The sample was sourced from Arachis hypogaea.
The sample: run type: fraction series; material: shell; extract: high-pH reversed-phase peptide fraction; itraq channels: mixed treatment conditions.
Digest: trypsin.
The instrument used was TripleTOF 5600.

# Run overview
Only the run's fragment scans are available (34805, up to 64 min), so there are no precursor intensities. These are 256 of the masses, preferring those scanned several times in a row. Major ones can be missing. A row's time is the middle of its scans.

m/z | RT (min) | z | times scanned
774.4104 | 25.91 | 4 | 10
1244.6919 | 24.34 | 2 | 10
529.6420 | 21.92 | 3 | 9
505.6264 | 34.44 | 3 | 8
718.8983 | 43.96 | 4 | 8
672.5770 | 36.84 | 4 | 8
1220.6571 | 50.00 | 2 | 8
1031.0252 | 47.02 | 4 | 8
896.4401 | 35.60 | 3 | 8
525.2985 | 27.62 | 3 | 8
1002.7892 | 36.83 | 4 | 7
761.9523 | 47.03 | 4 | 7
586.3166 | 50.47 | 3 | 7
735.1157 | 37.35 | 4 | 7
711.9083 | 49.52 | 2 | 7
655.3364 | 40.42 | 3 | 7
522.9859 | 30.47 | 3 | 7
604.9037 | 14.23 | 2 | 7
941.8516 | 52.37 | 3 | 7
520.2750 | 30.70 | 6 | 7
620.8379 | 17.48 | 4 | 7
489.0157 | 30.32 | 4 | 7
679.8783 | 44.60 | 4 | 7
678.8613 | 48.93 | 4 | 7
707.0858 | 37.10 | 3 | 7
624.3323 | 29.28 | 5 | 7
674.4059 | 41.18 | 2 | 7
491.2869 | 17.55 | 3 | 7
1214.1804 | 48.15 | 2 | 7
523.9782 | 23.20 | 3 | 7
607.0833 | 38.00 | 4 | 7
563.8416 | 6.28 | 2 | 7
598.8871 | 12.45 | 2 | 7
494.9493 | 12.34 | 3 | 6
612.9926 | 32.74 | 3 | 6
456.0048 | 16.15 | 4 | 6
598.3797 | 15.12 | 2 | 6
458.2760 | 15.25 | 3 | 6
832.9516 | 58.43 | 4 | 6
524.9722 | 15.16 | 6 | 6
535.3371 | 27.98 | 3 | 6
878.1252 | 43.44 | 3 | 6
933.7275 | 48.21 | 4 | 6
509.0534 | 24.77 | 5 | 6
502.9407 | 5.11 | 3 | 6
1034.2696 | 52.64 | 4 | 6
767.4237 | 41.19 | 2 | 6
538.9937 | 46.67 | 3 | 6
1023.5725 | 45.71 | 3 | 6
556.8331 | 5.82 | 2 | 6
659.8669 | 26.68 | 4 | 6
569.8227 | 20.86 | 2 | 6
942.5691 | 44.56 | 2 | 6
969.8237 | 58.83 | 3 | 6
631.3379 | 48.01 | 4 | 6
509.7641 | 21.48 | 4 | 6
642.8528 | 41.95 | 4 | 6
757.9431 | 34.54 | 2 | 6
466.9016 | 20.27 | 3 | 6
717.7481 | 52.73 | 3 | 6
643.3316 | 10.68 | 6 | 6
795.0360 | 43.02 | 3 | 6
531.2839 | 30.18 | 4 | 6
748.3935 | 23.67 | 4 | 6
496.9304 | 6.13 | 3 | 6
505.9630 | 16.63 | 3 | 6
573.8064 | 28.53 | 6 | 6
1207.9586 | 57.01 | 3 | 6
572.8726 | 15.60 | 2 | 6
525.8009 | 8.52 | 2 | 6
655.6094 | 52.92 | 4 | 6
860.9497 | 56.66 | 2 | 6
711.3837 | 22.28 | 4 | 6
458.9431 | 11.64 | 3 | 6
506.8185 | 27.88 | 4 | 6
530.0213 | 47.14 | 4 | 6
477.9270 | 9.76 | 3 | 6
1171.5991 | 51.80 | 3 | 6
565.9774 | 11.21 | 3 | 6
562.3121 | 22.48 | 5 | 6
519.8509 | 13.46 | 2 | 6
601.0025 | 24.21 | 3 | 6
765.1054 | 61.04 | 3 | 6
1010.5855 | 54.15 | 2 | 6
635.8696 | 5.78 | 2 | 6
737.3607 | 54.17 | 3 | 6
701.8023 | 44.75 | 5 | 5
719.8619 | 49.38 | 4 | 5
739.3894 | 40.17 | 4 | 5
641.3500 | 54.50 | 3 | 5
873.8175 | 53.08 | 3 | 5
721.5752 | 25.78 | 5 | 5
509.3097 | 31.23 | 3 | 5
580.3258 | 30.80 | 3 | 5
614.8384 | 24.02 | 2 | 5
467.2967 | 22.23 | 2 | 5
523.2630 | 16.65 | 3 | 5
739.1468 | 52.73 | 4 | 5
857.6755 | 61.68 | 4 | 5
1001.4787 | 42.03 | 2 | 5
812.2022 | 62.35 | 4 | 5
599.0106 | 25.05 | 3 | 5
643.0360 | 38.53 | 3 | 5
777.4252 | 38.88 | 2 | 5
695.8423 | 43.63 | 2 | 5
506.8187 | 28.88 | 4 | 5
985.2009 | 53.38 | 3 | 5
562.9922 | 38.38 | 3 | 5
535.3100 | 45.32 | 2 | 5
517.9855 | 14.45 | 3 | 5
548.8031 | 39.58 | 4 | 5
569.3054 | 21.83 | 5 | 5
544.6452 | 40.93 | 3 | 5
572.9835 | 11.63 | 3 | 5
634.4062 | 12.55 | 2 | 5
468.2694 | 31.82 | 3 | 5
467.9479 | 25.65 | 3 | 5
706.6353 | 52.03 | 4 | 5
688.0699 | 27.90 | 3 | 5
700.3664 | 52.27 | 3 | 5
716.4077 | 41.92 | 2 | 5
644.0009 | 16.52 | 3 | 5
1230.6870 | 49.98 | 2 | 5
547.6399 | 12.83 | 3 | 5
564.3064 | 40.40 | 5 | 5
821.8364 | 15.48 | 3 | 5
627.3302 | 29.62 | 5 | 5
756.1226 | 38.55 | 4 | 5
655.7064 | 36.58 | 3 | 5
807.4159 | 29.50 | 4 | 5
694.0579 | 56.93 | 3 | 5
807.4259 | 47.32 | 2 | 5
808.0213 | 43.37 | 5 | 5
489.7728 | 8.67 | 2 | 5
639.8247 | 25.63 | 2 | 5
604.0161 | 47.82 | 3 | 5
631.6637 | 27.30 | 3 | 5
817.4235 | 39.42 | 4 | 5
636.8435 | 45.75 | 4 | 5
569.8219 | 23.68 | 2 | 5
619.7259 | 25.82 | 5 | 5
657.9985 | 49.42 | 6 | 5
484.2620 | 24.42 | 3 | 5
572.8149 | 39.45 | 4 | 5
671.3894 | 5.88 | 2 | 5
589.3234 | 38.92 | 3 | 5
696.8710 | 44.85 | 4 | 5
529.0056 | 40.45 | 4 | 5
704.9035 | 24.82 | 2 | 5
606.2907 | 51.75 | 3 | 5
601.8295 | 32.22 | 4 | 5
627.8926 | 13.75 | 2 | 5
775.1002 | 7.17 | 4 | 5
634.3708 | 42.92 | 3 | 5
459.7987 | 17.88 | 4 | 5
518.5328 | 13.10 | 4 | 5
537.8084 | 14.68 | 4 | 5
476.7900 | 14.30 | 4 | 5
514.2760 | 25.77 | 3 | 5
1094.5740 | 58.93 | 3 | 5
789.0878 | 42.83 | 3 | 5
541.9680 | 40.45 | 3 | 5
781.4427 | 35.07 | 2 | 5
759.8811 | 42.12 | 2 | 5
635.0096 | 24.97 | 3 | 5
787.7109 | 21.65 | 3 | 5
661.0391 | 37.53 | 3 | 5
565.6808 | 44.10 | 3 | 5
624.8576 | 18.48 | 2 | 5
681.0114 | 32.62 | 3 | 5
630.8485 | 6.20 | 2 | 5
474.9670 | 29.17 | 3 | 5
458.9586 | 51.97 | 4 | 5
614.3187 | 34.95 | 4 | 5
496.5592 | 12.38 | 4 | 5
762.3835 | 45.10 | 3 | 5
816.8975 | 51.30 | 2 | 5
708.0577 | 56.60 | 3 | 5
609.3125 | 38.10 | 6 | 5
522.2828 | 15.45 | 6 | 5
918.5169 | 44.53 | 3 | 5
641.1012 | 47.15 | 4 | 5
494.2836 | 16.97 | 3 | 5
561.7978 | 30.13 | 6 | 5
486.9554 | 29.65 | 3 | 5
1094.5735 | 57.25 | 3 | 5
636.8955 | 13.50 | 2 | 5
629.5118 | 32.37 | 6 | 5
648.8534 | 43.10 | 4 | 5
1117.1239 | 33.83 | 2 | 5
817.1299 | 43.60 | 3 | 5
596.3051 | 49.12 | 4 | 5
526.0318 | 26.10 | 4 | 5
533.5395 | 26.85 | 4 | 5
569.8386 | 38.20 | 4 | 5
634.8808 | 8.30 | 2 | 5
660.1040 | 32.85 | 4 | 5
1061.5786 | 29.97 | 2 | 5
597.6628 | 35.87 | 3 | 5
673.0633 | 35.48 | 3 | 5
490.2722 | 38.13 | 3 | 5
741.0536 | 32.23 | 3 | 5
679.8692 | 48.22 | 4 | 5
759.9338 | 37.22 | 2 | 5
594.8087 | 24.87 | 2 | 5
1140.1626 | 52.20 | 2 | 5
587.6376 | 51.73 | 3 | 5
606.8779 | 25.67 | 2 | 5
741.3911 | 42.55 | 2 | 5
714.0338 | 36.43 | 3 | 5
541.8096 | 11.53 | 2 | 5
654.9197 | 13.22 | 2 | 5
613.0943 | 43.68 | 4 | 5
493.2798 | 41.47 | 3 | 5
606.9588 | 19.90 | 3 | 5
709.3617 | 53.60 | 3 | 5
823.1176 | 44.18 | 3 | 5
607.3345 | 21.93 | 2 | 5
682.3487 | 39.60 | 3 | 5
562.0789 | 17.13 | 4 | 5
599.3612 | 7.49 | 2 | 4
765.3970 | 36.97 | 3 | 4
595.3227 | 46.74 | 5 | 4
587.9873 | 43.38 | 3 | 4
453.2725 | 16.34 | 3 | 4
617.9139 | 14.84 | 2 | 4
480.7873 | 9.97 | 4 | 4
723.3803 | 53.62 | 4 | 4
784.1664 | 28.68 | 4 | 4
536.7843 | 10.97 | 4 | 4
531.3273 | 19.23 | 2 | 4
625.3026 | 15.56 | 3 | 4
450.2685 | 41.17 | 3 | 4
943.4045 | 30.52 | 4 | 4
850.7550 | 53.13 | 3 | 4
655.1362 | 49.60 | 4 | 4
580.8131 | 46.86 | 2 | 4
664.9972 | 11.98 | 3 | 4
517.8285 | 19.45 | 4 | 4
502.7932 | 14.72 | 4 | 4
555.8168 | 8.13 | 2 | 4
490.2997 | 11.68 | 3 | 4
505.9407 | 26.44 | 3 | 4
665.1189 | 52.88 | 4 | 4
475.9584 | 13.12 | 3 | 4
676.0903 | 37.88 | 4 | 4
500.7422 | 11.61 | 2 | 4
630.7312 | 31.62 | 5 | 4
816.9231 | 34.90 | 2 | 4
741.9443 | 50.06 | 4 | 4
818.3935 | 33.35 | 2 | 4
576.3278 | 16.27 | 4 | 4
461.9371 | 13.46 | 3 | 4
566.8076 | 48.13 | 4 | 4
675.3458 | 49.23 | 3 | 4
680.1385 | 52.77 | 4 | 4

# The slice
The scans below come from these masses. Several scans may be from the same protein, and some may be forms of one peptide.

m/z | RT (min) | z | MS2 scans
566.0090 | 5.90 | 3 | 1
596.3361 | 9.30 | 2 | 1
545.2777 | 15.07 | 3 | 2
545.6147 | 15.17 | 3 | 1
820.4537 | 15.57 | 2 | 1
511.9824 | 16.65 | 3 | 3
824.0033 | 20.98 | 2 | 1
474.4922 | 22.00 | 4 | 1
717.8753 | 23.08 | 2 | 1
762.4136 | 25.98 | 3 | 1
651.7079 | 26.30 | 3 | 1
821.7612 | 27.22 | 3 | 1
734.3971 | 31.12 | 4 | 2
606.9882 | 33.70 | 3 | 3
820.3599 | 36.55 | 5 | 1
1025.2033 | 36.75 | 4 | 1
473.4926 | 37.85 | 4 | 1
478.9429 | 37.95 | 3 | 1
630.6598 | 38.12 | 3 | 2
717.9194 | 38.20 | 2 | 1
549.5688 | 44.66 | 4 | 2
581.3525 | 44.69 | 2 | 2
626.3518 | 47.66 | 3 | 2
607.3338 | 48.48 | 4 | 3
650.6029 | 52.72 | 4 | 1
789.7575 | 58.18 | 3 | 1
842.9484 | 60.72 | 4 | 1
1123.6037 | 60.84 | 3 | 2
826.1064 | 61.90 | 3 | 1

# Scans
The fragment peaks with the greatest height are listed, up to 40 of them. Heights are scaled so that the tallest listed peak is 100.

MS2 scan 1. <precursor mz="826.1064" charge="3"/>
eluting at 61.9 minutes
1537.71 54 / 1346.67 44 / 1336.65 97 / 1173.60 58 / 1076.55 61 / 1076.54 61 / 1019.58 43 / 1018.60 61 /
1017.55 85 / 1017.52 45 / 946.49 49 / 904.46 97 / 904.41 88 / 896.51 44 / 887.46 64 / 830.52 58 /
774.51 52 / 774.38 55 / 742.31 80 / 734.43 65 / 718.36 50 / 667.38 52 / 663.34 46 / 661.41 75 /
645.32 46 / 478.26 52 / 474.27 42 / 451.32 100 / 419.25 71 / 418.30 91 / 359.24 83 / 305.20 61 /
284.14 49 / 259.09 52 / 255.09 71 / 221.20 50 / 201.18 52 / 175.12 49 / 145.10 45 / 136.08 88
Assignments:
  175.12 y1 +R
  359.24 y3 +AL
  474.27 y4 +N[Deamidated]
  1017.52 y9
  418.30 b1 +[iTRAQ8plex]-I
  661.41 b4 +SVG
  774.51 b5 +I
Proposed sequence: [iTRAQ8plex]-ISVGIEDVNDLISDLDN[Deamidated]ALR
Match confidence: moderate

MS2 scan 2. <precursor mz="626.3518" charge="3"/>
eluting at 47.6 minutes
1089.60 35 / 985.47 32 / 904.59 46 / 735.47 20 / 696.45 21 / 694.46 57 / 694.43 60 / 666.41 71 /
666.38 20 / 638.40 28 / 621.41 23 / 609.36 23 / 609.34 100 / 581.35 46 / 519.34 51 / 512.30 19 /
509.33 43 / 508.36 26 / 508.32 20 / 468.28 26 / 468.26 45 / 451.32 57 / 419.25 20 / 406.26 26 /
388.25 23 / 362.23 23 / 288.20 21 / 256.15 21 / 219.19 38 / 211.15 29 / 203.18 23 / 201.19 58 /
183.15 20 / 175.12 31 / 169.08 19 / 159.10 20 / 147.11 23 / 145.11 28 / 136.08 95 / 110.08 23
Assignments:
  175.12 y1 +R
  512.30 y4 +VHT
  609.34 y5 +P
  985.47 y8 +NFD
  406.26 b1 +[iTRAQ8plex]-T
  519.34 b2 +L
  666.41 b3 +F
Proposed sequence: [iTRAQ8plex]-TLFIINFDPVHTR
Match confidence: very high

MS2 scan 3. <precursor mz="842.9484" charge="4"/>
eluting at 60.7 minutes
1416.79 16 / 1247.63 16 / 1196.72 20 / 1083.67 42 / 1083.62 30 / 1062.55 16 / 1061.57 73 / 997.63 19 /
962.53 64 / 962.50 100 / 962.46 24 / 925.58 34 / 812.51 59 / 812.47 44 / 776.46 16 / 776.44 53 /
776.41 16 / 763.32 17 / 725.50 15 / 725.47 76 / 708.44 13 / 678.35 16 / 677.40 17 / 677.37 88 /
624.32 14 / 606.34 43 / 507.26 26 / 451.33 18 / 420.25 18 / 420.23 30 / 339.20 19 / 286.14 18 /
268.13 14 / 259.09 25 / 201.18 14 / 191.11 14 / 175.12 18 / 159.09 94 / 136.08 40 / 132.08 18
Assignments:
  175.12 y1 +R
  725.47 y6
  812.51 y7 +S
  925.58 y8 +L
  1083.67 y10 +SA
  1196.72 y11 +L
  1416.79 y13 +GY
  420.23 b1 +[iTRAQ8plex]-D
  507.26 b2 +S
  606.34 b3 +V
  677.37 b4 +A
  776.44 b5 +V
  962.50 b7 +AD
  1061.57 b8 +V
  1247.63 b9 +W
  708.44 y6-NH3
  286.14 internal-VAD
  136.08 immonium Y
  159.09 immonium W
Proposed sequence: [iTRAQ8plex]-DSVAVADVWPSTSAFDGYLSALSPLQLVR
Match confidence: high

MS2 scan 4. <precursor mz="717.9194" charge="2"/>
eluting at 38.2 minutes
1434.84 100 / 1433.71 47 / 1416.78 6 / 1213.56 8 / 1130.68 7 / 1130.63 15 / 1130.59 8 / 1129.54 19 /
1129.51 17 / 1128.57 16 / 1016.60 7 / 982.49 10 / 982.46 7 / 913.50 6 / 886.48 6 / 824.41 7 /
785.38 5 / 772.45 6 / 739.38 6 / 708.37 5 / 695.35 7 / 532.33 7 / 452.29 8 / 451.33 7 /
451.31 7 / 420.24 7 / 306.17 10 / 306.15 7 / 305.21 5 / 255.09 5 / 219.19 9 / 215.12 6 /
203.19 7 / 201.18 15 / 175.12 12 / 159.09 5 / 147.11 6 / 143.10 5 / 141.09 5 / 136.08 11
Assignments:
  1016.60 y10
  532.33 b2 +[iTRAQ8plex]-NL
  886.48 y9-NH3
  1434.84 p
  305.21 cleaved tag
Proposed sequence: [iTRAQ8plex]-NLMGLAGLSVR
Match confidence: low

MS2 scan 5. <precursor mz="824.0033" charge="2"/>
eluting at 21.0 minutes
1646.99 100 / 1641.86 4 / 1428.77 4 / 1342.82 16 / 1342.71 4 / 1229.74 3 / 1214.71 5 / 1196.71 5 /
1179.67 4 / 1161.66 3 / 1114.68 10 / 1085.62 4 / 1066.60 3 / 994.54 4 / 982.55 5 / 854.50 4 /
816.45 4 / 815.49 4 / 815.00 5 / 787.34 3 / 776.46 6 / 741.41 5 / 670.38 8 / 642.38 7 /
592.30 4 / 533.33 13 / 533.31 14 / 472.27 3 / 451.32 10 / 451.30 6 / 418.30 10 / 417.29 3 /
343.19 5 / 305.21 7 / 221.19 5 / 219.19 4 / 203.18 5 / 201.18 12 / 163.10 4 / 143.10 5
Assignments:
  451.32 y1 +K[iTRAQ8plex]
  1114.68 y7
  1229.74 y8 +D
  418.30 b1 +[iTRAQ8plex]-I
  533.33 b2 +D
  670.38 b3 +H
  741.41 b4 +A
  854.50 b5 +L
  982.55 b6 +Q
  1196.71 b8 +TI
  1066.60 b7-NH3
  533.31 b7-H2O++
  1179.67 b8-NH3
  642.38 a3
  815.00 p-H2O++
  815.49 p-NH3++
  305.21 cleaved tag
Proposed sequence: [iTRAQ8plex]-IDHALQTIK[iTRAQ8plex]
Match confidence: very high

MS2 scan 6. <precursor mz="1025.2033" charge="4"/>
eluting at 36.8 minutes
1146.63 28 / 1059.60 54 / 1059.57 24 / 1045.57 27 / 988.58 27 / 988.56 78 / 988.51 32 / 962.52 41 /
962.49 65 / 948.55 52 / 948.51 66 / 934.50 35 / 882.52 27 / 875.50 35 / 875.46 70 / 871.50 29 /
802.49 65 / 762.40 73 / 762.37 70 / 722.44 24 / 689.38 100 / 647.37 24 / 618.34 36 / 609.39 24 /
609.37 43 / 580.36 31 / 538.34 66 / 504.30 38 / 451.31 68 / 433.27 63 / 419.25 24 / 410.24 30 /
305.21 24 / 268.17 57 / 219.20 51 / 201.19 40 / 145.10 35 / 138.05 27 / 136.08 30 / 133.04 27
Assignments:
  451.31 y1 +K[iTRAQ8plex]
  538.34 y2 +S
  609.39 y3 +A
  1045.57 y6 +YC[Carbamidomethyl]L
  433.27 b1 +[iTRAQ8plex]-Q
  504.30 b2 +A
  618.34 b4 +GG
  689.38 b5 +A
  962.49 b7 +LC[Carbamidomethyl]
  1059.57 b8 +P
  934.50 a7
  136.08 immonium Y
  305.21 cleaved tag
Proposed sequence: [iTRAQ8plex]-QAGGALC[Carbamidomethyl]PNNYC[Carbamidomethyl]C[Carbamidomethyl]SQFGWC[Carbamidomethyl]GETDDYC[Carbamidomethyl]LASK[iTRAQ8plex]
Match confidence: high

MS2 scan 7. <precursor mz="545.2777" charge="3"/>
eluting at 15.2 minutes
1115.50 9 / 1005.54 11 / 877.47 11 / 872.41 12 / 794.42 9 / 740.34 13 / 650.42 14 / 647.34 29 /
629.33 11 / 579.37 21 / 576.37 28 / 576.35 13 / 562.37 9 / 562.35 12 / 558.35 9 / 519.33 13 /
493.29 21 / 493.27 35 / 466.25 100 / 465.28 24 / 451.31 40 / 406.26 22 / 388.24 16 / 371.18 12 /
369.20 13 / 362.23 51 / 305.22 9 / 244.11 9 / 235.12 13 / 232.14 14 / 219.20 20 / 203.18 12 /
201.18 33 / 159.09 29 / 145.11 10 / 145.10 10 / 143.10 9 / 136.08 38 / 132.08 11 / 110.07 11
Assignments:
  232.14 y2 +GR
  369.20 y3 +H
  466.25 y4 +P
  629.33 y5 +Y
  872.41 y7 +DQ
  1115.50 y9 +GW
  406.26 b1 +[iTRAQ8plex]-T
  576.37 b3 +IG
  877.47 b5 +WD
  1005.54 b6 +Q
  740.34 y6-NH3
  558.35 b3-H2O
  235.12 internal-PH
  244.11 internal-GW
  110.07 immonium H
  136.08 immonium Y
  159.09 immonium W
  305.22 cleaved tag
Proposed sequence: [iTRAQ8plex]-TIGWDQYPHGR
Match confidence: very high

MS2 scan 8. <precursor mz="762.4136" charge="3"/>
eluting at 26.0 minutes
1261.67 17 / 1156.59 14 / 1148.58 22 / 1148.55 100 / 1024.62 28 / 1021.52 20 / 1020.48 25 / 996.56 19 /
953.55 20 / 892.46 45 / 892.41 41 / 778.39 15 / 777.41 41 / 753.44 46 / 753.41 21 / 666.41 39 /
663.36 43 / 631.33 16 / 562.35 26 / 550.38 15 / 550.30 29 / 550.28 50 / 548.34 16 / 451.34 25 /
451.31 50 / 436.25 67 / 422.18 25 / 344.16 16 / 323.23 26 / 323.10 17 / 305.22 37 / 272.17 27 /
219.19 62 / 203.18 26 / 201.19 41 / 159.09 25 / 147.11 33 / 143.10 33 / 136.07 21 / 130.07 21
Assignments:
  666.41 y3 +SQK[iTRAQ8plex]
  753.44 y4 +S
  953.55 y6 +SL
  436.25 b1 +[iTRAQ8plex]-M
  550.30 b2 +N
  777.41 b4 +LN
  892.46 b5 +D
  1148.58 b7 +QQ
  1261.67 b8 +L
  562.35 y2-NH3
  305.22 cleaved tag
Proposed sequence: [iTRAQ8plex]-MNLNDQQLASLSSQK[iTRAQ8plex]
Match confidence: very high

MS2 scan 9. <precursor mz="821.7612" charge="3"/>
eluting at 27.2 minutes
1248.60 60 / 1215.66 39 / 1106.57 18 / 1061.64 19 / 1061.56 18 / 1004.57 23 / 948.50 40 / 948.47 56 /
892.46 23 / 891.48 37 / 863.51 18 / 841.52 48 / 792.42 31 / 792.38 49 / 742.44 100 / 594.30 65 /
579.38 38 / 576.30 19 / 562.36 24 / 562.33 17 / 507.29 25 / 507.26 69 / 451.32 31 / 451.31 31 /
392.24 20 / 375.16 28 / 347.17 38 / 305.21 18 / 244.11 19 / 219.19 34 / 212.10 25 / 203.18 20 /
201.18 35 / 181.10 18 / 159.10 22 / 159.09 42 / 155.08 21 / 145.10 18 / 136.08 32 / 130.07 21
Assignments:
  451.32 y1 +K[iTRAQ8plex]
  579.38 y2 +Q
  742.44 y3 +Y
  841.52 y4 +V
  1004.57 y5 +Y
  1215.66 y8 +PGG
  392.24 b1 +[iTRAQ8plex]-S
  507.26 b2 +D
  594.30 b3 +S
  891.48 b6 +PTV
  948.50 b7 +G
  1248.60 b10 +WGG
  562.36 y2-NH3
  576.30 b3-H2O
  155.08 internal-GP
  212.10 internal-GGP
  159.09 immonium W
Proposed sequence: [iTRAQ8plex]-SDSPTVGWGGPGGYVYQK[iTRAQ8plex]
Match confidence: very high

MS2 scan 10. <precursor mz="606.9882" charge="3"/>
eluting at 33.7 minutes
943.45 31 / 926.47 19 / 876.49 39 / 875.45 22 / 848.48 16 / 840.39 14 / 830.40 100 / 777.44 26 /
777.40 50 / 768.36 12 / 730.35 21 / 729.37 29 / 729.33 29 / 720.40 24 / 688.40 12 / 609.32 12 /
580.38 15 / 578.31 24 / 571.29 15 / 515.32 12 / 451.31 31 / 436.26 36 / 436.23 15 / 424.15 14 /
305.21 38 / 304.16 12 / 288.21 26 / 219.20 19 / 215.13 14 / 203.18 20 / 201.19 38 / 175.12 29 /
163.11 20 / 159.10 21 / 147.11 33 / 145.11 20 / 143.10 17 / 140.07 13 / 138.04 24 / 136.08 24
Assignments:
  175.12 y1 +R
  304.16 y2 +E
  729.37 y13++
  876.49 b6
  571.29 y5-NH3
  926.47 y8-NH3
  305.21 cleaved tag
Proposed sequence: [iTRAQ8plex]-GRSSSPNQLNAVER
Match confidence: low

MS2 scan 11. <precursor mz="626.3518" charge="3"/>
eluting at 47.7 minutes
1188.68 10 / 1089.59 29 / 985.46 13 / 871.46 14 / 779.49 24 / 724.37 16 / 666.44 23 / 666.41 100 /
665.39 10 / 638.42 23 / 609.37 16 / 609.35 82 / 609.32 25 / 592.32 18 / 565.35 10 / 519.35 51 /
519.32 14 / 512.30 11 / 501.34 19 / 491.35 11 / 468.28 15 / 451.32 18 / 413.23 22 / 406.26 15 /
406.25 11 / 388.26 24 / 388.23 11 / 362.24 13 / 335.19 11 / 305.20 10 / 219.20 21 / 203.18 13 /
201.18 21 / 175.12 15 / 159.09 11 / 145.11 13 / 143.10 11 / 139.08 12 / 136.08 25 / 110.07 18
The same precursor as scan 2 and at about the same time. The peaks in common include that scan's b1, b2, b3, y1 and y4.
Assignments:
  175.12 y1 +R
  413.23 y3 +HT
  512.30 y4 +V
  609.35 y5 +P
  724.37 y6 +D
  871.46 y7 +F
  406.26 b1 +[iTRAQ8plex]-T
  519.35 b2 +L
  666.41 b3 +F
  779.49 b4 +I
  592.32 y5-NH3
  501.34 b2-H2O
  491.35 a2
  638.42 a3
  110.07 immonium H
Proposed sequence: [iTRAQ8plex]-TLFIINFDPVHTR
Match confidence: very high

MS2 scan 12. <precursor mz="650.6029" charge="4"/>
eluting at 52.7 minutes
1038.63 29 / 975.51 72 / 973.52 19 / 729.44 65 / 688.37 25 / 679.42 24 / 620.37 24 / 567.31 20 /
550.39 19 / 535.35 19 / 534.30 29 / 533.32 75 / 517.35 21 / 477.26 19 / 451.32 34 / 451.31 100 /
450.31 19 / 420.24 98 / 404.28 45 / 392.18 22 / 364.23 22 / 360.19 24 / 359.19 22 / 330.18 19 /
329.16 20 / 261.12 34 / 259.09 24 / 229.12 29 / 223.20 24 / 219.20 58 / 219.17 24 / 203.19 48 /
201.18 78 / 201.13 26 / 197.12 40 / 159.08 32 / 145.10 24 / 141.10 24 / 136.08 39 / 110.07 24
Assignments:
  451.32 y1 +K[iTRAQ8plex]
  550.39 y2 +V
  679.42 y3 +E
  1038.63 y6 +PYV
  420.24 b1 +[iTRAQ8plex]-D
  533.32 b2 +L
  729.44 b4 +PV
  975.51 b6 +MD
  359.19 internal-ITGS
  360.19 internal-PYV
  392.18 internal-YVE
Proposed sequence: [iTRAQ8plex]-DLPVMDITGSLDPYVEVK[iTRAQ8plex]
Match confidence: high

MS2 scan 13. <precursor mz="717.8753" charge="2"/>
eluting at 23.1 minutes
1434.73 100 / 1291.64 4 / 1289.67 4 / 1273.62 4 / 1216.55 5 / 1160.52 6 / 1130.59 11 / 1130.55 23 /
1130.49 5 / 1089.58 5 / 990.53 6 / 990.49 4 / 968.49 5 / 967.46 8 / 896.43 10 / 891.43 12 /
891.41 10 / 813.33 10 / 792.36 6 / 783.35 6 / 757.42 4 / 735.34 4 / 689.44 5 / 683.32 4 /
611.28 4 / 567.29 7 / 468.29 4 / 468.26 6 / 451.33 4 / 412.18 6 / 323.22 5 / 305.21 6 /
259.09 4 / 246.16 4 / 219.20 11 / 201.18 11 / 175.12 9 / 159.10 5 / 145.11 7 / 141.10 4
Assignments:
  175.12 y1 +R
  246.16 y2 +A
  567.29 y5 +SFS
  783.35 y7 +SE
  896.43 y8 +L
  305.21 cleaved tag
Proposed sequence: [iTRAQ8plex]-YALSESFSAR
Match confidence: high

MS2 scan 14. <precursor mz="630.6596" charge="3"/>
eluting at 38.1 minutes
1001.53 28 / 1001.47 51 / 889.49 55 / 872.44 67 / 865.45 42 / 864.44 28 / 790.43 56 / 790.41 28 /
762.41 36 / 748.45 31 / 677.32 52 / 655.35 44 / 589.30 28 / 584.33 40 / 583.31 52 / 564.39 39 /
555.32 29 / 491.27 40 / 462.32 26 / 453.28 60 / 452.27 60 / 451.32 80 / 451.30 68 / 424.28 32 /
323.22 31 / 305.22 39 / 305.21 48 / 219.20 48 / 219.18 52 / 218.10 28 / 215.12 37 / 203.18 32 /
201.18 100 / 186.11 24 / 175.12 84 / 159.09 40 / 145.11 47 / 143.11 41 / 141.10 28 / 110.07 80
Assignments:
  175.12 y1 +R
  589.30 y4 +WLD
  864.44 y6 +FQ
  491.27 b2 +[iTRAQ8plex]-GE
  790.43 b5 +EGL
  889.49 b6 +V
  110.07 immonium H
  159.09 immonium W
Proposed sequence: [iTRAQ8plex]-GEEGLVHFQWLDR
Match confidence: very high

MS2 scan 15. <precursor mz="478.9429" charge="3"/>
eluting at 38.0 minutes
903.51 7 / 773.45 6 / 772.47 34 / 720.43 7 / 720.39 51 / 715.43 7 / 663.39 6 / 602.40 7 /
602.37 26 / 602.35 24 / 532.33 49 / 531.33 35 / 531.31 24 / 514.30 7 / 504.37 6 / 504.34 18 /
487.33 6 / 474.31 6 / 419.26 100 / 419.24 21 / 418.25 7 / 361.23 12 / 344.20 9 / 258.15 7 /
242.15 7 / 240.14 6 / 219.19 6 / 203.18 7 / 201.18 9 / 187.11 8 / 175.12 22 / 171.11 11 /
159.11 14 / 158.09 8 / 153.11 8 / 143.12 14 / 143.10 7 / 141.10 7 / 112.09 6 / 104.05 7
Assignments:
  175.12 y1 +R
  361.23 y3 +SV
  474.31 y4 +L
  531.33 y5 +G
  602.35 y6 +A
  715.43 y7 +L
  772.47 y8 +G
  903.51 y9 +M
  419.26 b1 +[iTRAQ8plex]-N
  532.33 b2 +L
  663.39 b3 +M
  720.39 b4 +G
  158.09 y1-NH3
  344.20 y3-NH3
  514.30 y5-NH3
  504.34 a2
  143.12 internal-GL-CO
  159.11 internal-SV-CO
  171.11 internal-GL
  187.11 internal-SV
  104.05 immonium M
  112.09 immonium R-NH3
Proposed sequence: [iTRAQ8plex]-NLMGLAGLSVR
Match confidence: very high

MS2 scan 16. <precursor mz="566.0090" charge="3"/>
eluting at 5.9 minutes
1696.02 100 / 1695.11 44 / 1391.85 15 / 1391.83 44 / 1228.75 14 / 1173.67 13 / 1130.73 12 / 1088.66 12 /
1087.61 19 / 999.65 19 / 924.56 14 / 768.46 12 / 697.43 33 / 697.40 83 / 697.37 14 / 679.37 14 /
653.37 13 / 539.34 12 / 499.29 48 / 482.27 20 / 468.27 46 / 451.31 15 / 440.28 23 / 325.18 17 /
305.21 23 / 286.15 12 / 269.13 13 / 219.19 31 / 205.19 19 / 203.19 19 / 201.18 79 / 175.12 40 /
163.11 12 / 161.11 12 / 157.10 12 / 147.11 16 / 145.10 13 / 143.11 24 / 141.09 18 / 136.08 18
Assignments:
  175.12 y1 +R
  499.29 y4 +PVQ
  697.40 y6 +PT
  1228.75 y8 +VK[iTRAQ8plex]
  468.27 b1 +[iTRAQ8plex]-Y
  999.65 b3 +VK[iTRAQ8plex]
  697.43 b7++
  286.15 y2-NH3
  482.27 y4-NH3
  679.37 y6-H2O
  440.28 a1
  539.34 a2
  1696.02 p
  325.18 internal-PVQ
  305.21 cleaved tag
Proposed sequence: [iTRAQ8plex]-YVK[iTRAQ8plex]PTPVQR
Match confidence: very high

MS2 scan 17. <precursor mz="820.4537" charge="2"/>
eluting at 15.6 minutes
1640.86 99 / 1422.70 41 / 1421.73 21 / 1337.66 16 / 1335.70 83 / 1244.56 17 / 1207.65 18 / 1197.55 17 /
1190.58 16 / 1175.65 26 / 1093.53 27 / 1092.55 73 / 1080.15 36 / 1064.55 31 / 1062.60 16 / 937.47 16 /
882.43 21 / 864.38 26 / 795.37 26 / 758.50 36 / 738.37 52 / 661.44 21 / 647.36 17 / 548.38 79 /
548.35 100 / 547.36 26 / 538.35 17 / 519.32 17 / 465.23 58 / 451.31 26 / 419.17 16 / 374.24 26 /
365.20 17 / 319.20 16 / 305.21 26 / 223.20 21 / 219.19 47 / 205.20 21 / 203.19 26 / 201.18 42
Assignments:
  451.31 y1 +K[iTRAQ8plex]
  548.38 y2 +P
  661.44 y3 +L
  758.50 y4 +P
  1062.60 y7 +C[Carbamidomethyl]GS
  1175.65 y8 +L
  465.23 b1 +[iTRAQ8plex]-C[Carbamidomethyl]
  738.37 b3 +LC[Carbamidomethyl]
  795.37 b4 +G
  882.43 b5 +S
  1092.55 b7 +PL
  864.38 b5-H2O
  1064.55 a7
  305.21 cleaved tag
Proposed sequence: [iTRAQ8plex]-C[Carbamidomethyl]LC[Carbamidomethyl]GSPLPK[iTRAQ8plex]
Match confidence: very high

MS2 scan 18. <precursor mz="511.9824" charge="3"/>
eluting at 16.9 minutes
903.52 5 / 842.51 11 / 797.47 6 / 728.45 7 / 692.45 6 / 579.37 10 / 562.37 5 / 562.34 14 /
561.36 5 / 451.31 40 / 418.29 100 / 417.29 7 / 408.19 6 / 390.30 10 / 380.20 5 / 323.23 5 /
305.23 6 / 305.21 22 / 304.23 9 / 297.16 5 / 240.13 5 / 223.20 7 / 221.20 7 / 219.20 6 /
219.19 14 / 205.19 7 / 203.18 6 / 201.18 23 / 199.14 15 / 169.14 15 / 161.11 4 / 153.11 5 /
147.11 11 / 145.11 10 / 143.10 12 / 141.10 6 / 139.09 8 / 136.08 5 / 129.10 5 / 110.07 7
Assignments:
  451.31 y1 +K[iTRAQ8plex]
  579.37 y2 +Q
  692.45 y3 +L
  418.29 b1 +[iTRAQ8plex]-I
  728.45 b5
  842.51 b6 +N
  561.36 y2-H2O
  562.34 y2-NH3
  903.52 y6-NH3
  390.30 a1
  305.21 cleaved tag
Proposed sequence: [iTRAQ8plex]-IPVGGNLQK[iTRAQ8plex]
Match confidence: very high

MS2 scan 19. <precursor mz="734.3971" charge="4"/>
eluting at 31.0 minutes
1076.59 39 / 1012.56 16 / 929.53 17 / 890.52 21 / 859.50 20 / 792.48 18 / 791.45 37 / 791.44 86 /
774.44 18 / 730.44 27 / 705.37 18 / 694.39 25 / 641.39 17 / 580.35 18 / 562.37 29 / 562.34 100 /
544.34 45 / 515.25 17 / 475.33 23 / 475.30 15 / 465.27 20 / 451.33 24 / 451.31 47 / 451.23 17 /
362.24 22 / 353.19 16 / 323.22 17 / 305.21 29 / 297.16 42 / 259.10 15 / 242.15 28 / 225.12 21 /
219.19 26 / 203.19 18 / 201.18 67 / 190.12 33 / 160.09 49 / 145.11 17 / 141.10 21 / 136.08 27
Assignments:
  451.31 y1 +K[iTRAQ8plex]
  580.35 y2 +E
  694.39 y3 +N
  791.45 y4 +P
  890.52 y5 +V
  362.24 b1 +[iTRAQ8plex]-G
  475.33 b2 +L
  562.34 b3 +S
  730.44 b5 +PA
  929.53 b7 +QA
  774.44 y4-NH3
  544.34 b3-H2O
  641.39 b4-H2O
  1012.56 b8-H2O
  305.21 cleaved tag
Proposed sequence: [iTRAQ8plex]-GLSPAQATMGSEQIQLQVPNEK[iTRAQ8plex]
Match confidence: high

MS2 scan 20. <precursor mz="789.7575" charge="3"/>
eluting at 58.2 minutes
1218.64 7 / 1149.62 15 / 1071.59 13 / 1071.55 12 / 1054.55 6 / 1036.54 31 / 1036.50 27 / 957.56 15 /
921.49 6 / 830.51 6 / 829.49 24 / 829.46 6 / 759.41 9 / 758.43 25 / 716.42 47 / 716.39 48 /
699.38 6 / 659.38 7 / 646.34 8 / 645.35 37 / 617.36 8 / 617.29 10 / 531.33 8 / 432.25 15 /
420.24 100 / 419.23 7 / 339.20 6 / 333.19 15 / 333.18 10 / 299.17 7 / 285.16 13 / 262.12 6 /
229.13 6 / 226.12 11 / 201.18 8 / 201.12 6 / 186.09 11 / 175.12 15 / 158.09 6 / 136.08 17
Assignments:
  175.12 y1 +R
  333.19 y3 +SA
  432.25 y4 +V
  531.33 y5 +V
  659.38 y6 +Q
  716.42 y7 +G
  829.49 y8 +I
  957.56 y9 +Q
  1071.59 y10 +N
  1218.64 y11 +F
  420.24 b1 +[iTRAQ8plex]-D
  645.35 b3 +PQ
  758.43 b4 +L
  921.49 b5 +Y
  1036.54 b6 +D
  1149.62 b7 +L
  158.09 y1-NH3
  229.13 y2-NH3
  699.38 y7-NH3
  1054.55 y10-NH3
  617.36 a3
  186.09 internal-GQ
  226.12 internal-PQ
  285.16 internal-GQV
  299.17 internal-QIG
  136.08 immonium Y
Proposed sequence: [iTRAQ8plex]-DPQLYDLFNQIGQVVSAR
Match confidence: very high

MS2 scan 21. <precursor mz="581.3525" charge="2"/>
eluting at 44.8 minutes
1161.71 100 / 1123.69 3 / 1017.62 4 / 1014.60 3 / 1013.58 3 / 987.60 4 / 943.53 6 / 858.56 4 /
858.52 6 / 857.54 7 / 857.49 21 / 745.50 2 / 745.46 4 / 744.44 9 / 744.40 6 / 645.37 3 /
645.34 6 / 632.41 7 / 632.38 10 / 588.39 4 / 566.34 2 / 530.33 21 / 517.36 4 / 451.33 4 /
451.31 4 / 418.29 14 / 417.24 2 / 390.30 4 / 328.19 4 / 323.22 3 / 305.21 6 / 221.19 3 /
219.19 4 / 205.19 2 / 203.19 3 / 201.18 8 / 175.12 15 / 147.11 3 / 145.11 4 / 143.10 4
Assignments:
  175.12 y1 +R
  417.24 y3 +LE
  530.33 y4 +L
  645.34 y5 +D
  744.44 y6 +V
  418.29 b1 +[iTRAQ8plex]-L
  517.36 b2 +V
  745.46 b4 +DL
  858.56 b5 +L
  987.60 b6 +E
  390.30 a1
  1161.71 p
  328.19 internal-VDL
  305.21 cleaved tag
Proposed sequence: [iTRAQ8plex]-LVDLLER
Match confidence: moderate
Competing matches: [iTRAQ8plex]-LVDIIER, very low
The sequence fits with Ile and with Leu.

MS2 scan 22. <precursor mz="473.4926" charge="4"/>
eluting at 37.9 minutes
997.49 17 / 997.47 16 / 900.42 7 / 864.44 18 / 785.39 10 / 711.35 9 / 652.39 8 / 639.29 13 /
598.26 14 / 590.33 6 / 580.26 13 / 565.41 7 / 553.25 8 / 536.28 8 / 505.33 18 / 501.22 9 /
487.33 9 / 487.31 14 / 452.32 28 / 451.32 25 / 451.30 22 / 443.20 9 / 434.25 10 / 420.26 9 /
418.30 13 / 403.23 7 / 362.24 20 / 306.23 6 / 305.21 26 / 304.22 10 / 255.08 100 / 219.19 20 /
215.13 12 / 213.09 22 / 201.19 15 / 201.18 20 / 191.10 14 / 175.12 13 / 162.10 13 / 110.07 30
Assignments:
  175.12 y1 +R
  403.23 y3 +LD
  864.44 y6 +FQW
  362.24 b1 +[iTRAQ8plex]-G
  110.07 immonium H
  305.21 cleaved tag
Proposed sequence: [iTRAQ8plex]-GEEGLVHFQWLDR via the M+1 peak
Match confidence: very low

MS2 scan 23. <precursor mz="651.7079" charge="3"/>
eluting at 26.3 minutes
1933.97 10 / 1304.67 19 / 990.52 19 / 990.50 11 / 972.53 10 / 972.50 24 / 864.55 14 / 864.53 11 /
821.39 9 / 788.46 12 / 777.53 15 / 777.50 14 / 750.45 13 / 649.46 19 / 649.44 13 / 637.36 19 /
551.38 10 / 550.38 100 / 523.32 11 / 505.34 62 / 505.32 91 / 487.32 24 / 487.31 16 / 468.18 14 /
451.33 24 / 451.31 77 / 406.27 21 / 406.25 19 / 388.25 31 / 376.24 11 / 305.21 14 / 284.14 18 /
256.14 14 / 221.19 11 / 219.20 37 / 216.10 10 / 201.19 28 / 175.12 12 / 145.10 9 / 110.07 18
Assignments:
  451.31 y1 +K[iTRAQ8plex]
  550.38 y2 +V
  649.46 y3 +V
  777.50 y5 +GA
  864.55 y6 +S
  406.27 b1 +[iTRAQ8plex]-T
  788.46 b4 +VPW
  990.52 b6 +N[Deamidated]S
  1304.67 b10
  487.32 b2-H2O
  972.50 b6-H2O
  305.21 cleaved tag
Proposed sequence: [iTRAQ8plex]-TVPWN[Deamidated]SVSGAVVK[iTRAQ8plex]
Match confidence: high

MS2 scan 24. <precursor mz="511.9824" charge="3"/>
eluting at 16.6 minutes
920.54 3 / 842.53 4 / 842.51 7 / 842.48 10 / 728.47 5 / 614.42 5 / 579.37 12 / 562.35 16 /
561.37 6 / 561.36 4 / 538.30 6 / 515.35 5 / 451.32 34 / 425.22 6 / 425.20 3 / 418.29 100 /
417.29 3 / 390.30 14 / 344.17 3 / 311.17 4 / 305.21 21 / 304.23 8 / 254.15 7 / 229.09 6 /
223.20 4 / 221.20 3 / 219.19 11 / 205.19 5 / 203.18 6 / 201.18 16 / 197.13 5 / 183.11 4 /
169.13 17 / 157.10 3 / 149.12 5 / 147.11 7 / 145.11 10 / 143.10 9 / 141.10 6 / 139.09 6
Same precursor as scan 18 and at about the same time. Recurring here: that scan's b1, b5, b6, y1 and y2.
Assignments:
  451.32 y1 +K[iTRAQ8plex]
  579.37 y2 +Q
  920.54 y6
  418.29 b1 +[iTRAQ8plex]-I
  515.35 b2 +P
  614.42 b3 +V
  728.47 b5 +GG
  842.51 b6 +N
  561.36 y2-H2O
  562.35 y2-NH3
  390.30 a1
  169.13 internal-PV-CO
  197.13 internal-PV
  229.09 internal-GGN
  254.15 internal-PVG
  425.22 internal-PVGGN
  538.30 internal-PVGGNL
Proposed sequence: [iTRAQ8plex]-IPVGGNLQK[iTRAQ8plex]
Match confidence: very high

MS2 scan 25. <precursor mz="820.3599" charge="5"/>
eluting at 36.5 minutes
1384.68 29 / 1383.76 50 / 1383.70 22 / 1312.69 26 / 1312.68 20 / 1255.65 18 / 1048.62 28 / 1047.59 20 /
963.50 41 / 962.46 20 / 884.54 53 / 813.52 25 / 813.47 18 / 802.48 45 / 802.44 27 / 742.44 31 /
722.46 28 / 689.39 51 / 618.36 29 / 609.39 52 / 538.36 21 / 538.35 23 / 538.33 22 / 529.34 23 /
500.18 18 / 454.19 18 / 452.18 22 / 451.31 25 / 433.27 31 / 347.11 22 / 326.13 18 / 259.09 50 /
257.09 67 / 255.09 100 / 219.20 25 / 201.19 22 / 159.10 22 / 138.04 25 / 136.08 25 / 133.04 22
Same neutral mass as scan 6, in a different charge state and at about the same time. Shared peaks include that scan's b1, b5, y2 and y3.
Assignments:
  538.35 y2 +SK[iTRAQ8plex]
  609.39 y3 +A
  722.46 y4 +L
  433.27 b1 +[iTRAQ8plex]-Q
  689.39 b5
  802.48 b6 +L
  133.04 immonium C(cam)
  136.08 immonium Y
Proposed sequence: [iTRAQ8plex]-QAGGALC[Carbamidomethyl]PNNYC[Carbamidomethyl]C[Carbamidomethyl]SQFGWC[Carbamidomethyl]GETDDYC[Carbamidomethyl]LASK[iTRAQ8plex]
Match confidence: low

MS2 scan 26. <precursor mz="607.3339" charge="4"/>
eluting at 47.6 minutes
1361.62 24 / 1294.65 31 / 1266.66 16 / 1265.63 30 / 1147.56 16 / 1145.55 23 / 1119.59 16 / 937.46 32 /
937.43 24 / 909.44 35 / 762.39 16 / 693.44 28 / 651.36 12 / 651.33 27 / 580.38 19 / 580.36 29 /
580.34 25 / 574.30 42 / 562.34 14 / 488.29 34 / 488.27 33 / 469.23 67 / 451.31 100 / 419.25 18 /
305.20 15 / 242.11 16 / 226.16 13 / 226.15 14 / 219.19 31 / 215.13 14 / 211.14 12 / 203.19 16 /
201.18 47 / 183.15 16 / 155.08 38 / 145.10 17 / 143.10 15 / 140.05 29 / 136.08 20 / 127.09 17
Assignments:
  451.31 y1 +K[iTRAQ8plex]
  226.16 y1++
  1145.55 b8
  1361.62 b10-H2O
Proposed sequence: [iTRAQ8plex]-SHGLSDEDFSAVIEALK[iTRAQ8plex]
Match confidence: low

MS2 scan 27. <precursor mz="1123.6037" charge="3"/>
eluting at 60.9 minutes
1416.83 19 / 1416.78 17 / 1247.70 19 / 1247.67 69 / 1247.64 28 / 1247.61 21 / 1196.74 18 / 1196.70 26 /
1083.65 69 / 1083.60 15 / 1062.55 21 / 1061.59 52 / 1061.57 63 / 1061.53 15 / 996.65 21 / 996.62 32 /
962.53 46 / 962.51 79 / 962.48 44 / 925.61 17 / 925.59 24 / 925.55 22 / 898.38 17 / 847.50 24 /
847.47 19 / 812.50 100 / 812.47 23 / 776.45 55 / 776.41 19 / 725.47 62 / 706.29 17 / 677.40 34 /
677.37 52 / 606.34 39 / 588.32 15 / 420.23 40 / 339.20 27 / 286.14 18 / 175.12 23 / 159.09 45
Same neutral mass as scan 3, in a different charge state and at about the same time. Recurring here: scan 3's b7, b8, y1, y6, y7, y8, y10 and y11.
Assignments:
  175.12 y1 +R
  725.47 y6
  812.50 y7 +S
  925.59 y8 +L
  996.62 y9 +A
  1083.65 y10 +S
  1196.74 y11 +L
  1416.83 y13 +GY
  420.23 b1 +[iTRAQ8plex]-D
  606.34 b3 +SV
  677.37 b4 +A
  776.45 b5 +V
  847.47 b6 +A
  962.51 b7 +D
  1061.57 b8 +V
  1247.67 b9 +W
  588.32 b3-H2O
  286.14 internal-VAD
  339.20 internal-PLQ
  159.09 immonium W
Proposed sequence: [iTRAQ8plex]-DSVAVADVWPSTSAFDGYLSALSPLQLVR
Match confidence: very high

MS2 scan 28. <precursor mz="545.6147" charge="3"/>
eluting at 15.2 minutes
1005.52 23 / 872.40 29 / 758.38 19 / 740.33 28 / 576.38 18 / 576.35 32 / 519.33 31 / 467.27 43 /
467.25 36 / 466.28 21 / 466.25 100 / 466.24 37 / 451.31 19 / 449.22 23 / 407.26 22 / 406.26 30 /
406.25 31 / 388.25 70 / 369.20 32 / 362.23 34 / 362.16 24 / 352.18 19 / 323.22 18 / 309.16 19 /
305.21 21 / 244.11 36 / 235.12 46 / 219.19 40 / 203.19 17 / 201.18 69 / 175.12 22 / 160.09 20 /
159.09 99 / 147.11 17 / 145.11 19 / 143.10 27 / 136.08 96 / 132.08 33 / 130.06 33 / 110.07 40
Assignments:
  175.12 y1 +R
  369.20 y3 +HG
  466.25 y4 +P
  872.40 y7 +DQY
  406.26 b1 +[iTRAQ8plex]-T
  519.33 b2 +I
  576.35 b3 +G
  1005.52 b6 +WDQ
  352.18 y3-NH3
  449.22 y4-NH3
  740.33 y6-NH3
  235.12 internal-PH
  244.11 internal-GW
  110.07 immonium H
  136.08 immonium Y
  159.09 immonium W
Proposed sequence: [iTRAQ8plex]-TIGWDQYPHGR via the M+1 peak
Match confidence: very high

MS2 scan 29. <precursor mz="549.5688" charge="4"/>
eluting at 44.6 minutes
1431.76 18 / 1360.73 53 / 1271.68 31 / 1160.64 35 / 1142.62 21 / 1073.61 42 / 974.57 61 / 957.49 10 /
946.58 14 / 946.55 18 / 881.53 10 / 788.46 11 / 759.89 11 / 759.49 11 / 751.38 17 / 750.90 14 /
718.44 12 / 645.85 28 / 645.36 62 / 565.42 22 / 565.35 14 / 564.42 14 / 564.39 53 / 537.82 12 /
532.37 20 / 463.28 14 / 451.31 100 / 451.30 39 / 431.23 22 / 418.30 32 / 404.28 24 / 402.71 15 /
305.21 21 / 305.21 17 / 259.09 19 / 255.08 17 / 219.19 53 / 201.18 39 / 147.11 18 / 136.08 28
Assignments:
  451.31 y1 +K[iTRAQ8plex]
  564.39 y2 +L
  418.30 b1 +[iTRAQ8plex]-I
  431.23 b5++
  974.57 b6 +L
  1073.61 b7 +V
  1160.64 b8 +S
  645.36 b9++ +E
  1360.73 b10 +A
  1431.76 b11 +A
  759.89 b12++ +S
  1142.62 b8-H2O
  1271.68 b9-H2O
  750.90 b12-H2O++
  751.38 b12-NH3++
  946.55 a6
  305.21 cleaved tag
Proposed sequence: [iTRAQ8plex]-IRDN[Deamidated]GLVSEAASLLK[iTRAQ8plex]
Match confidence: high

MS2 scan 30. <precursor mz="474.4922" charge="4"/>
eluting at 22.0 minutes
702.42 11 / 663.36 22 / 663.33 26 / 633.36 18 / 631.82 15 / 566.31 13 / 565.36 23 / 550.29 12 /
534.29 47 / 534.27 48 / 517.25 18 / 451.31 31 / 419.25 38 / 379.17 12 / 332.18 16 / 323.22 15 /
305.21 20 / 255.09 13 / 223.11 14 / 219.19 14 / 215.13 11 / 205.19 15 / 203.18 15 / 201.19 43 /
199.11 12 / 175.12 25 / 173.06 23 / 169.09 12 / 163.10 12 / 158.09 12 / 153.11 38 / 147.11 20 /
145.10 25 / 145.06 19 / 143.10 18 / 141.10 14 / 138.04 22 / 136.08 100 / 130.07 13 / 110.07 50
Assignments:
  451.31 y1 +K[iTRAQ8plex]
  565.36 y2 +N
  702.42 y3 +H
  550.29 y6++ +SYF
  631.82 y7++ +Y
  419.25 b1 +[iTRAQ8plex]-N
  534.29 b2 +D
  633.36 b3 +V
  517.25 b2-NH3
  110.07 immonium H
  136.08 immonium Y
Proposed sequence: [iTRAQ8plex]-NDVYSYFHNK[iTRAQ8plex]
Match confidence: very high

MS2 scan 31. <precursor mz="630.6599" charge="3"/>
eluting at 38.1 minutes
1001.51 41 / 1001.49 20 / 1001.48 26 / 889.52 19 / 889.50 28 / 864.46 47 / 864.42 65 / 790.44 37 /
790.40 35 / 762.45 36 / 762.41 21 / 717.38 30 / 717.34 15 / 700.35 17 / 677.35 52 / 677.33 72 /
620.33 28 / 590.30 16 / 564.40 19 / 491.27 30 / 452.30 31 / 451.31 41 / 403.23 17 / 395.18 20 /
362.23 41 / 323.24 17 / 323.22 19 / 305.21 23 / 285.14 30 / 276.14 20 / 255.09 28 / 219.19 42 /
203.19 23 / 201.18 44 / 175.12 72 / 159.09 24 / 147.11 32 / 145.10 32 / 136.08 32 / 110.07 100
Same precursor as scan 14 and at about the same time. Recurring here: that scan's b2, b6, y1 and y6.
Assignments:
  175.12 y1 +R
  403.23 y3 +LD
  717.38 y5 +QW
  864.42 y6 +F
  1001.49 y7 +H
  700.35 y11++
  362.23 b1 +[iTRAQ8plex]-G
  491.27 b2 +E
  677.33 b4 +EG
  889.50 b6 +LV
  110.07 immonium H
  159.09 immonium W
Proposed sequence: [iTRAQ8plex]-GEEGLVHFQWLDR
Match confidence: very high

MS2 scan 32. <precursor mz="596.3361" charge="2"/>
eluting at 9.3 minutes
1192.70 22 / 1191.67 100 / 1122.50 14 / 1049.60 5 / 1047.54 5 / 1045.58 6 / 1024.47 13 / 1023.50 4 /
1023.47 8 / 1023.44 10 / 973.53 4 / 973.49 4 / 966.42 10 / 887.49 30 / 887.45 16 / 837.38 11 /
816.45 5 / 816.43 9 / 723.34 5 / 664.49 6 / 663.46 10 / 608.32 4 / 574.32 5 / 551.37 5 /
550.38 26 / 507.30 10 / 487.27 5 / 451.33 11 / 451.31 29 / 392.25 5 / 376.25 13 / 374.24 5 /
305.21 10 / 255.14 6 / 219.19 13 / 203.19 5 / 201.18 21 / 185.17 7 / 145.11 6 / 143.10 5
Assignments:
  487.27 y4
  816.45 y7 +MVV
  376.25 b1 +[iTRAQ8plex]-A
  507.30 b2 +M
  255.14 y2-NH3
  305.21 cleaved tag
Proposed sequence: [iTRAQ8plex]-AMVVNTPR
Match confidence: high

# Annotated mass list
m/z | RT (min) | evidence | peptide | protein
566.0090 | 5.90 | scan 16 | [iTRAQ8plex]-YVK[iTRAQ8plex]PTPVQR | RNA helicase (A0A444ZBY6)
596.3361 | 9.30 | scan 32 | [iTRAQ8plex]-AMVVNTPR | Ribonuclease (A0A445C1J4)
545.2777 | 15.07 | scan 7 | [iTRAQ8plex]-TIGWDQYPHGR | Methylenetetrahydrofolate reductase (A0A445ETR1)
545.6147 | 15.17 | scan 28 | [iTRAQ8plex]-TIGWDQYPHGR via the M+1 peak | Methylenetetrahydrofolate reductase (A0A445ETR1)
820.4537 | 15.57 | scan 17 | [iTRAQ8plex]-C[Carbamidomethyl]LC[Carbamidomethyl]GSPLPK[iTRAQ8plex] | Leucine-rich repeat-containing N-terminal plant-type domain-containing protein (A0A445CLA4)
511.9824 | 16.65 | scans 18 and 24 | [iTRAQ8plex]-IPVGGNLQK[iTRAQ8plex] | Leucine-rich repeat-containing N-terminal plant-type domain-containing protein (A0A445CLA4)
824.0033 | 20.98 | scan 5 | [iTRAQ8plex]-IDHALQTIK[iTRAQ8plex] | Methylenetetrahydrofolate reductase (A0A445ETR1)
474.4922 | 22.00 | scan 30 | [iTRAQ8plex]-NDVYSYFHNK[iTRAQ8plex] | Leucine-rich repeat-containing N-terminal plant-type domain-containing protein (A0A445CLA4)
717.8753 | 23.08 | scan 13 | [iTRAQ8plex]-YALSESFSAR | 2-hydroxyacyl-CoA lyase (A0A444YYV3)
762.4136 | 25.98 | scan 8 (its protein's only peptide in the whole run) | [iTRAQ8plex]-MNLNDQQLASLSSQK[iTRAQ8plex] | peptidylprolyl isomerase (A0A444YFA4) (rests on one peptide)
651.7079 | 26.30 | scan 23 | [iTRAQ8plex]-TVPWN[Deamidated]SVSGAVVK[iTRAQ8plex] | Legume lectin domain-containing protein (A0A445BCS4)
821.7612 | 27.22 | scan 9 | [iTRAQ8plex]-SDSPTVGWGGPGGYVYQK[iTRAQ8plex] | Methylenetetrahydrofolate reductase (A0A445ETR1)
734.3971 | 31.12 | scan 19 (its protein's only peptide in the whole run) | [iTRAQ8plex]-GLSPAQATMGSEQIQLQVPNEK[iTRAQ8plex] | K Homology domain-containing protein (A0A444Z820) (rests on one peptide)
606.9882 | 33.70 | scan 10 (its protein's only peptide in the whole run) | [iTRAQ8plex]-GRSSSPNQLNAVER (only a guess) | Plastid lipid-associated protein/fibrillin conserved domain-containing protein (A0A445BDN3), if the peptide is right (rests on one peptide)
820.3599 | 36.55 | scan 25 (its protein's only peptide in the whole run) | [iTRAQ8plex]-QAGGALC[Carbamidomethyl]PNNYC[Carbamidomethyl]C[Carbamidomethyl]SQFGWC[Carbamidomethyl]GETDDYC[Carbamidomethyl]LASK[iTRAQ8plex] (uncertain) | chitinase (A0A445EUL2), if the peptide is right (rests on one peptide)
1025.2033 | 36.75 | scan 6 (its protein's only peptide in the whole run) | [iTRAQ8plex]-QAGGALC[Carbamidomethyl]PNNYC[Carbamidomethyl]C[Carbamidomethyl]SQFGWC[Carbamidomethyl]GETDDYC[Carbamidomethyl]LASK[iTRAQ8plex] | chitinase (A0A445EUL2) (rests on one peptide)
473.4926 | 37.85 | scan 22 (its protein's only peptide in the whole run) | [iTRAQ8plex]-GEEGLVHFQWLDR via the M+1 peak (only a guess) | Pru domain-containing protein (A0A444ZZT1), if the peptide is right (rests on one peptide)
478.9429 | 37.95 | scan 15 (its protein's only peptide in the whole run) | [iTRAQ8plex]-NLMGLAGLSVR | Ureidoglycolate hydrolase (A0A444XQR9) (rests on one peptide)
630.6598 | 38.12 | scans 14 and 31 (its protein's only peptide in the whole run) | [iTRAQ8plex]-GEEGLVHFQWLDR | Pru domain-containing protein (A0A444ZZT1) (rests on one peptide)
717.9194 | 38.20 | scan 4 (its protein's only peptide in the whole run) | [iTRAQ8plex]-NLMGLAGLSVR (uncertain) | Ureidoglycolate hydrolase (A0A444XQR9), if the peptide is right (rests on one peptide)
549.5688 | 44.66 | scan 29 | [iTRAQ8plex]-IRDN[Deamidated]GLVSEAASLLK[iTRAQ8plex] | 2-hydroxyacyl-CoA lyase (A0A444YYV3)
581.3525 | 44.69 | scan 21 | [iTRAQ8plex]-LVDLLER (I or L uncertain) | RNA helicase (A0A444ZBY6)
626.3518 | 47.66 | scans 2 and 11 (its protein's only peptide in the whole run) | [iTRAQ8plex]-TLFIINFDPVHTR | RRM domain-containing protein (A0A445E5Y0) (rests on one peptide)
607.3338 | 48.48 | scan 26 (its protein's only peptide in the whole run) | [iTRAQ8plex]-SHGLSDEDFSAVIEALK[iTRAQ8plex] (only a guess) | Glyoxylate/succinic semialdehyde reductase (A0A445BUV7), if the peptide is right (rests on one peptide)
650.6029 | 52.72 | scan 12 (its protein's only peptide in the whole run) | [iTRAQ8plex]-DLPVMDITGSLDPYVEVK[iTRAQ8plex] | C2 domain-containing protein (A0A445E1M6) (rests on one peptide)
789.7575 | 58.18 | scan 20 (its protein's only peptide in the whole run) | [iTRAQ8plex]-DPQLYDLFNQIGQVVSAR | Polyadenylate-binding protein (A0A445BS64) (rests on one peptide)
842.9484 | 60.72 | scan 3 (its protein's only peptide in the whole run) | [iTRAQ8plex]-DSVAVADVWPSTSAFDGYLSALSPLQLVR | TBCC domain-containing protein 1 (A0A445CL94) (rests on one peptide)
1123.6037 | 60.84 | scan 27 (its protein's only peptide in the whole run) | [iTRAQ8plex]-DSVAVADVWPSTSAFDGYLSALSPLQLVR | TBCC domain-containing protein 1 (A0A445CL94) (rests on one peptide)
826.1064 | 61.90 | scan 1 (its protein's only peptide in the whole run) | [iTRAQ8plex]-ISVGIEDVNDLISDLDN[Deamidated]ALR (uncertain) | Cystathionine beta-lyase, chloroplastic (A0A445CM19), if the peptide is right (rests on one peptide)

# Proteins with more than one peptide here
- Scans 5, 7, 9 and 28: 3 peptides of Methylenetetrahydrofolate reductase (Ahy_A01g003736, A0A445ETR1). These scans cover residues 94-102, 345-355 and 452-469 of its 596 residues.
- Scans 13 and 29: 2 peptides of 2-hydroxyacyl-CoA lyase (Ahy_B05g074426, A0A444YYV3). These scans cover residues 198-212 and 537-546 of its 570 residues.
- Scans 16 and 21: 2 peptides of RNA helicase (Ahy_B04g069226, A0A444ZBY6). These scans cover residues 176-184 and 319-325 of its 637 residues.
- Scans 17, 18, 24 and 30: 3 peptides of Leucine-rich repeat-containing N-terminal plant-type domain-containing protein (Ahy_A06g026677, A0A445CLA4). These scans cover residues 305-332 of its 335 residues.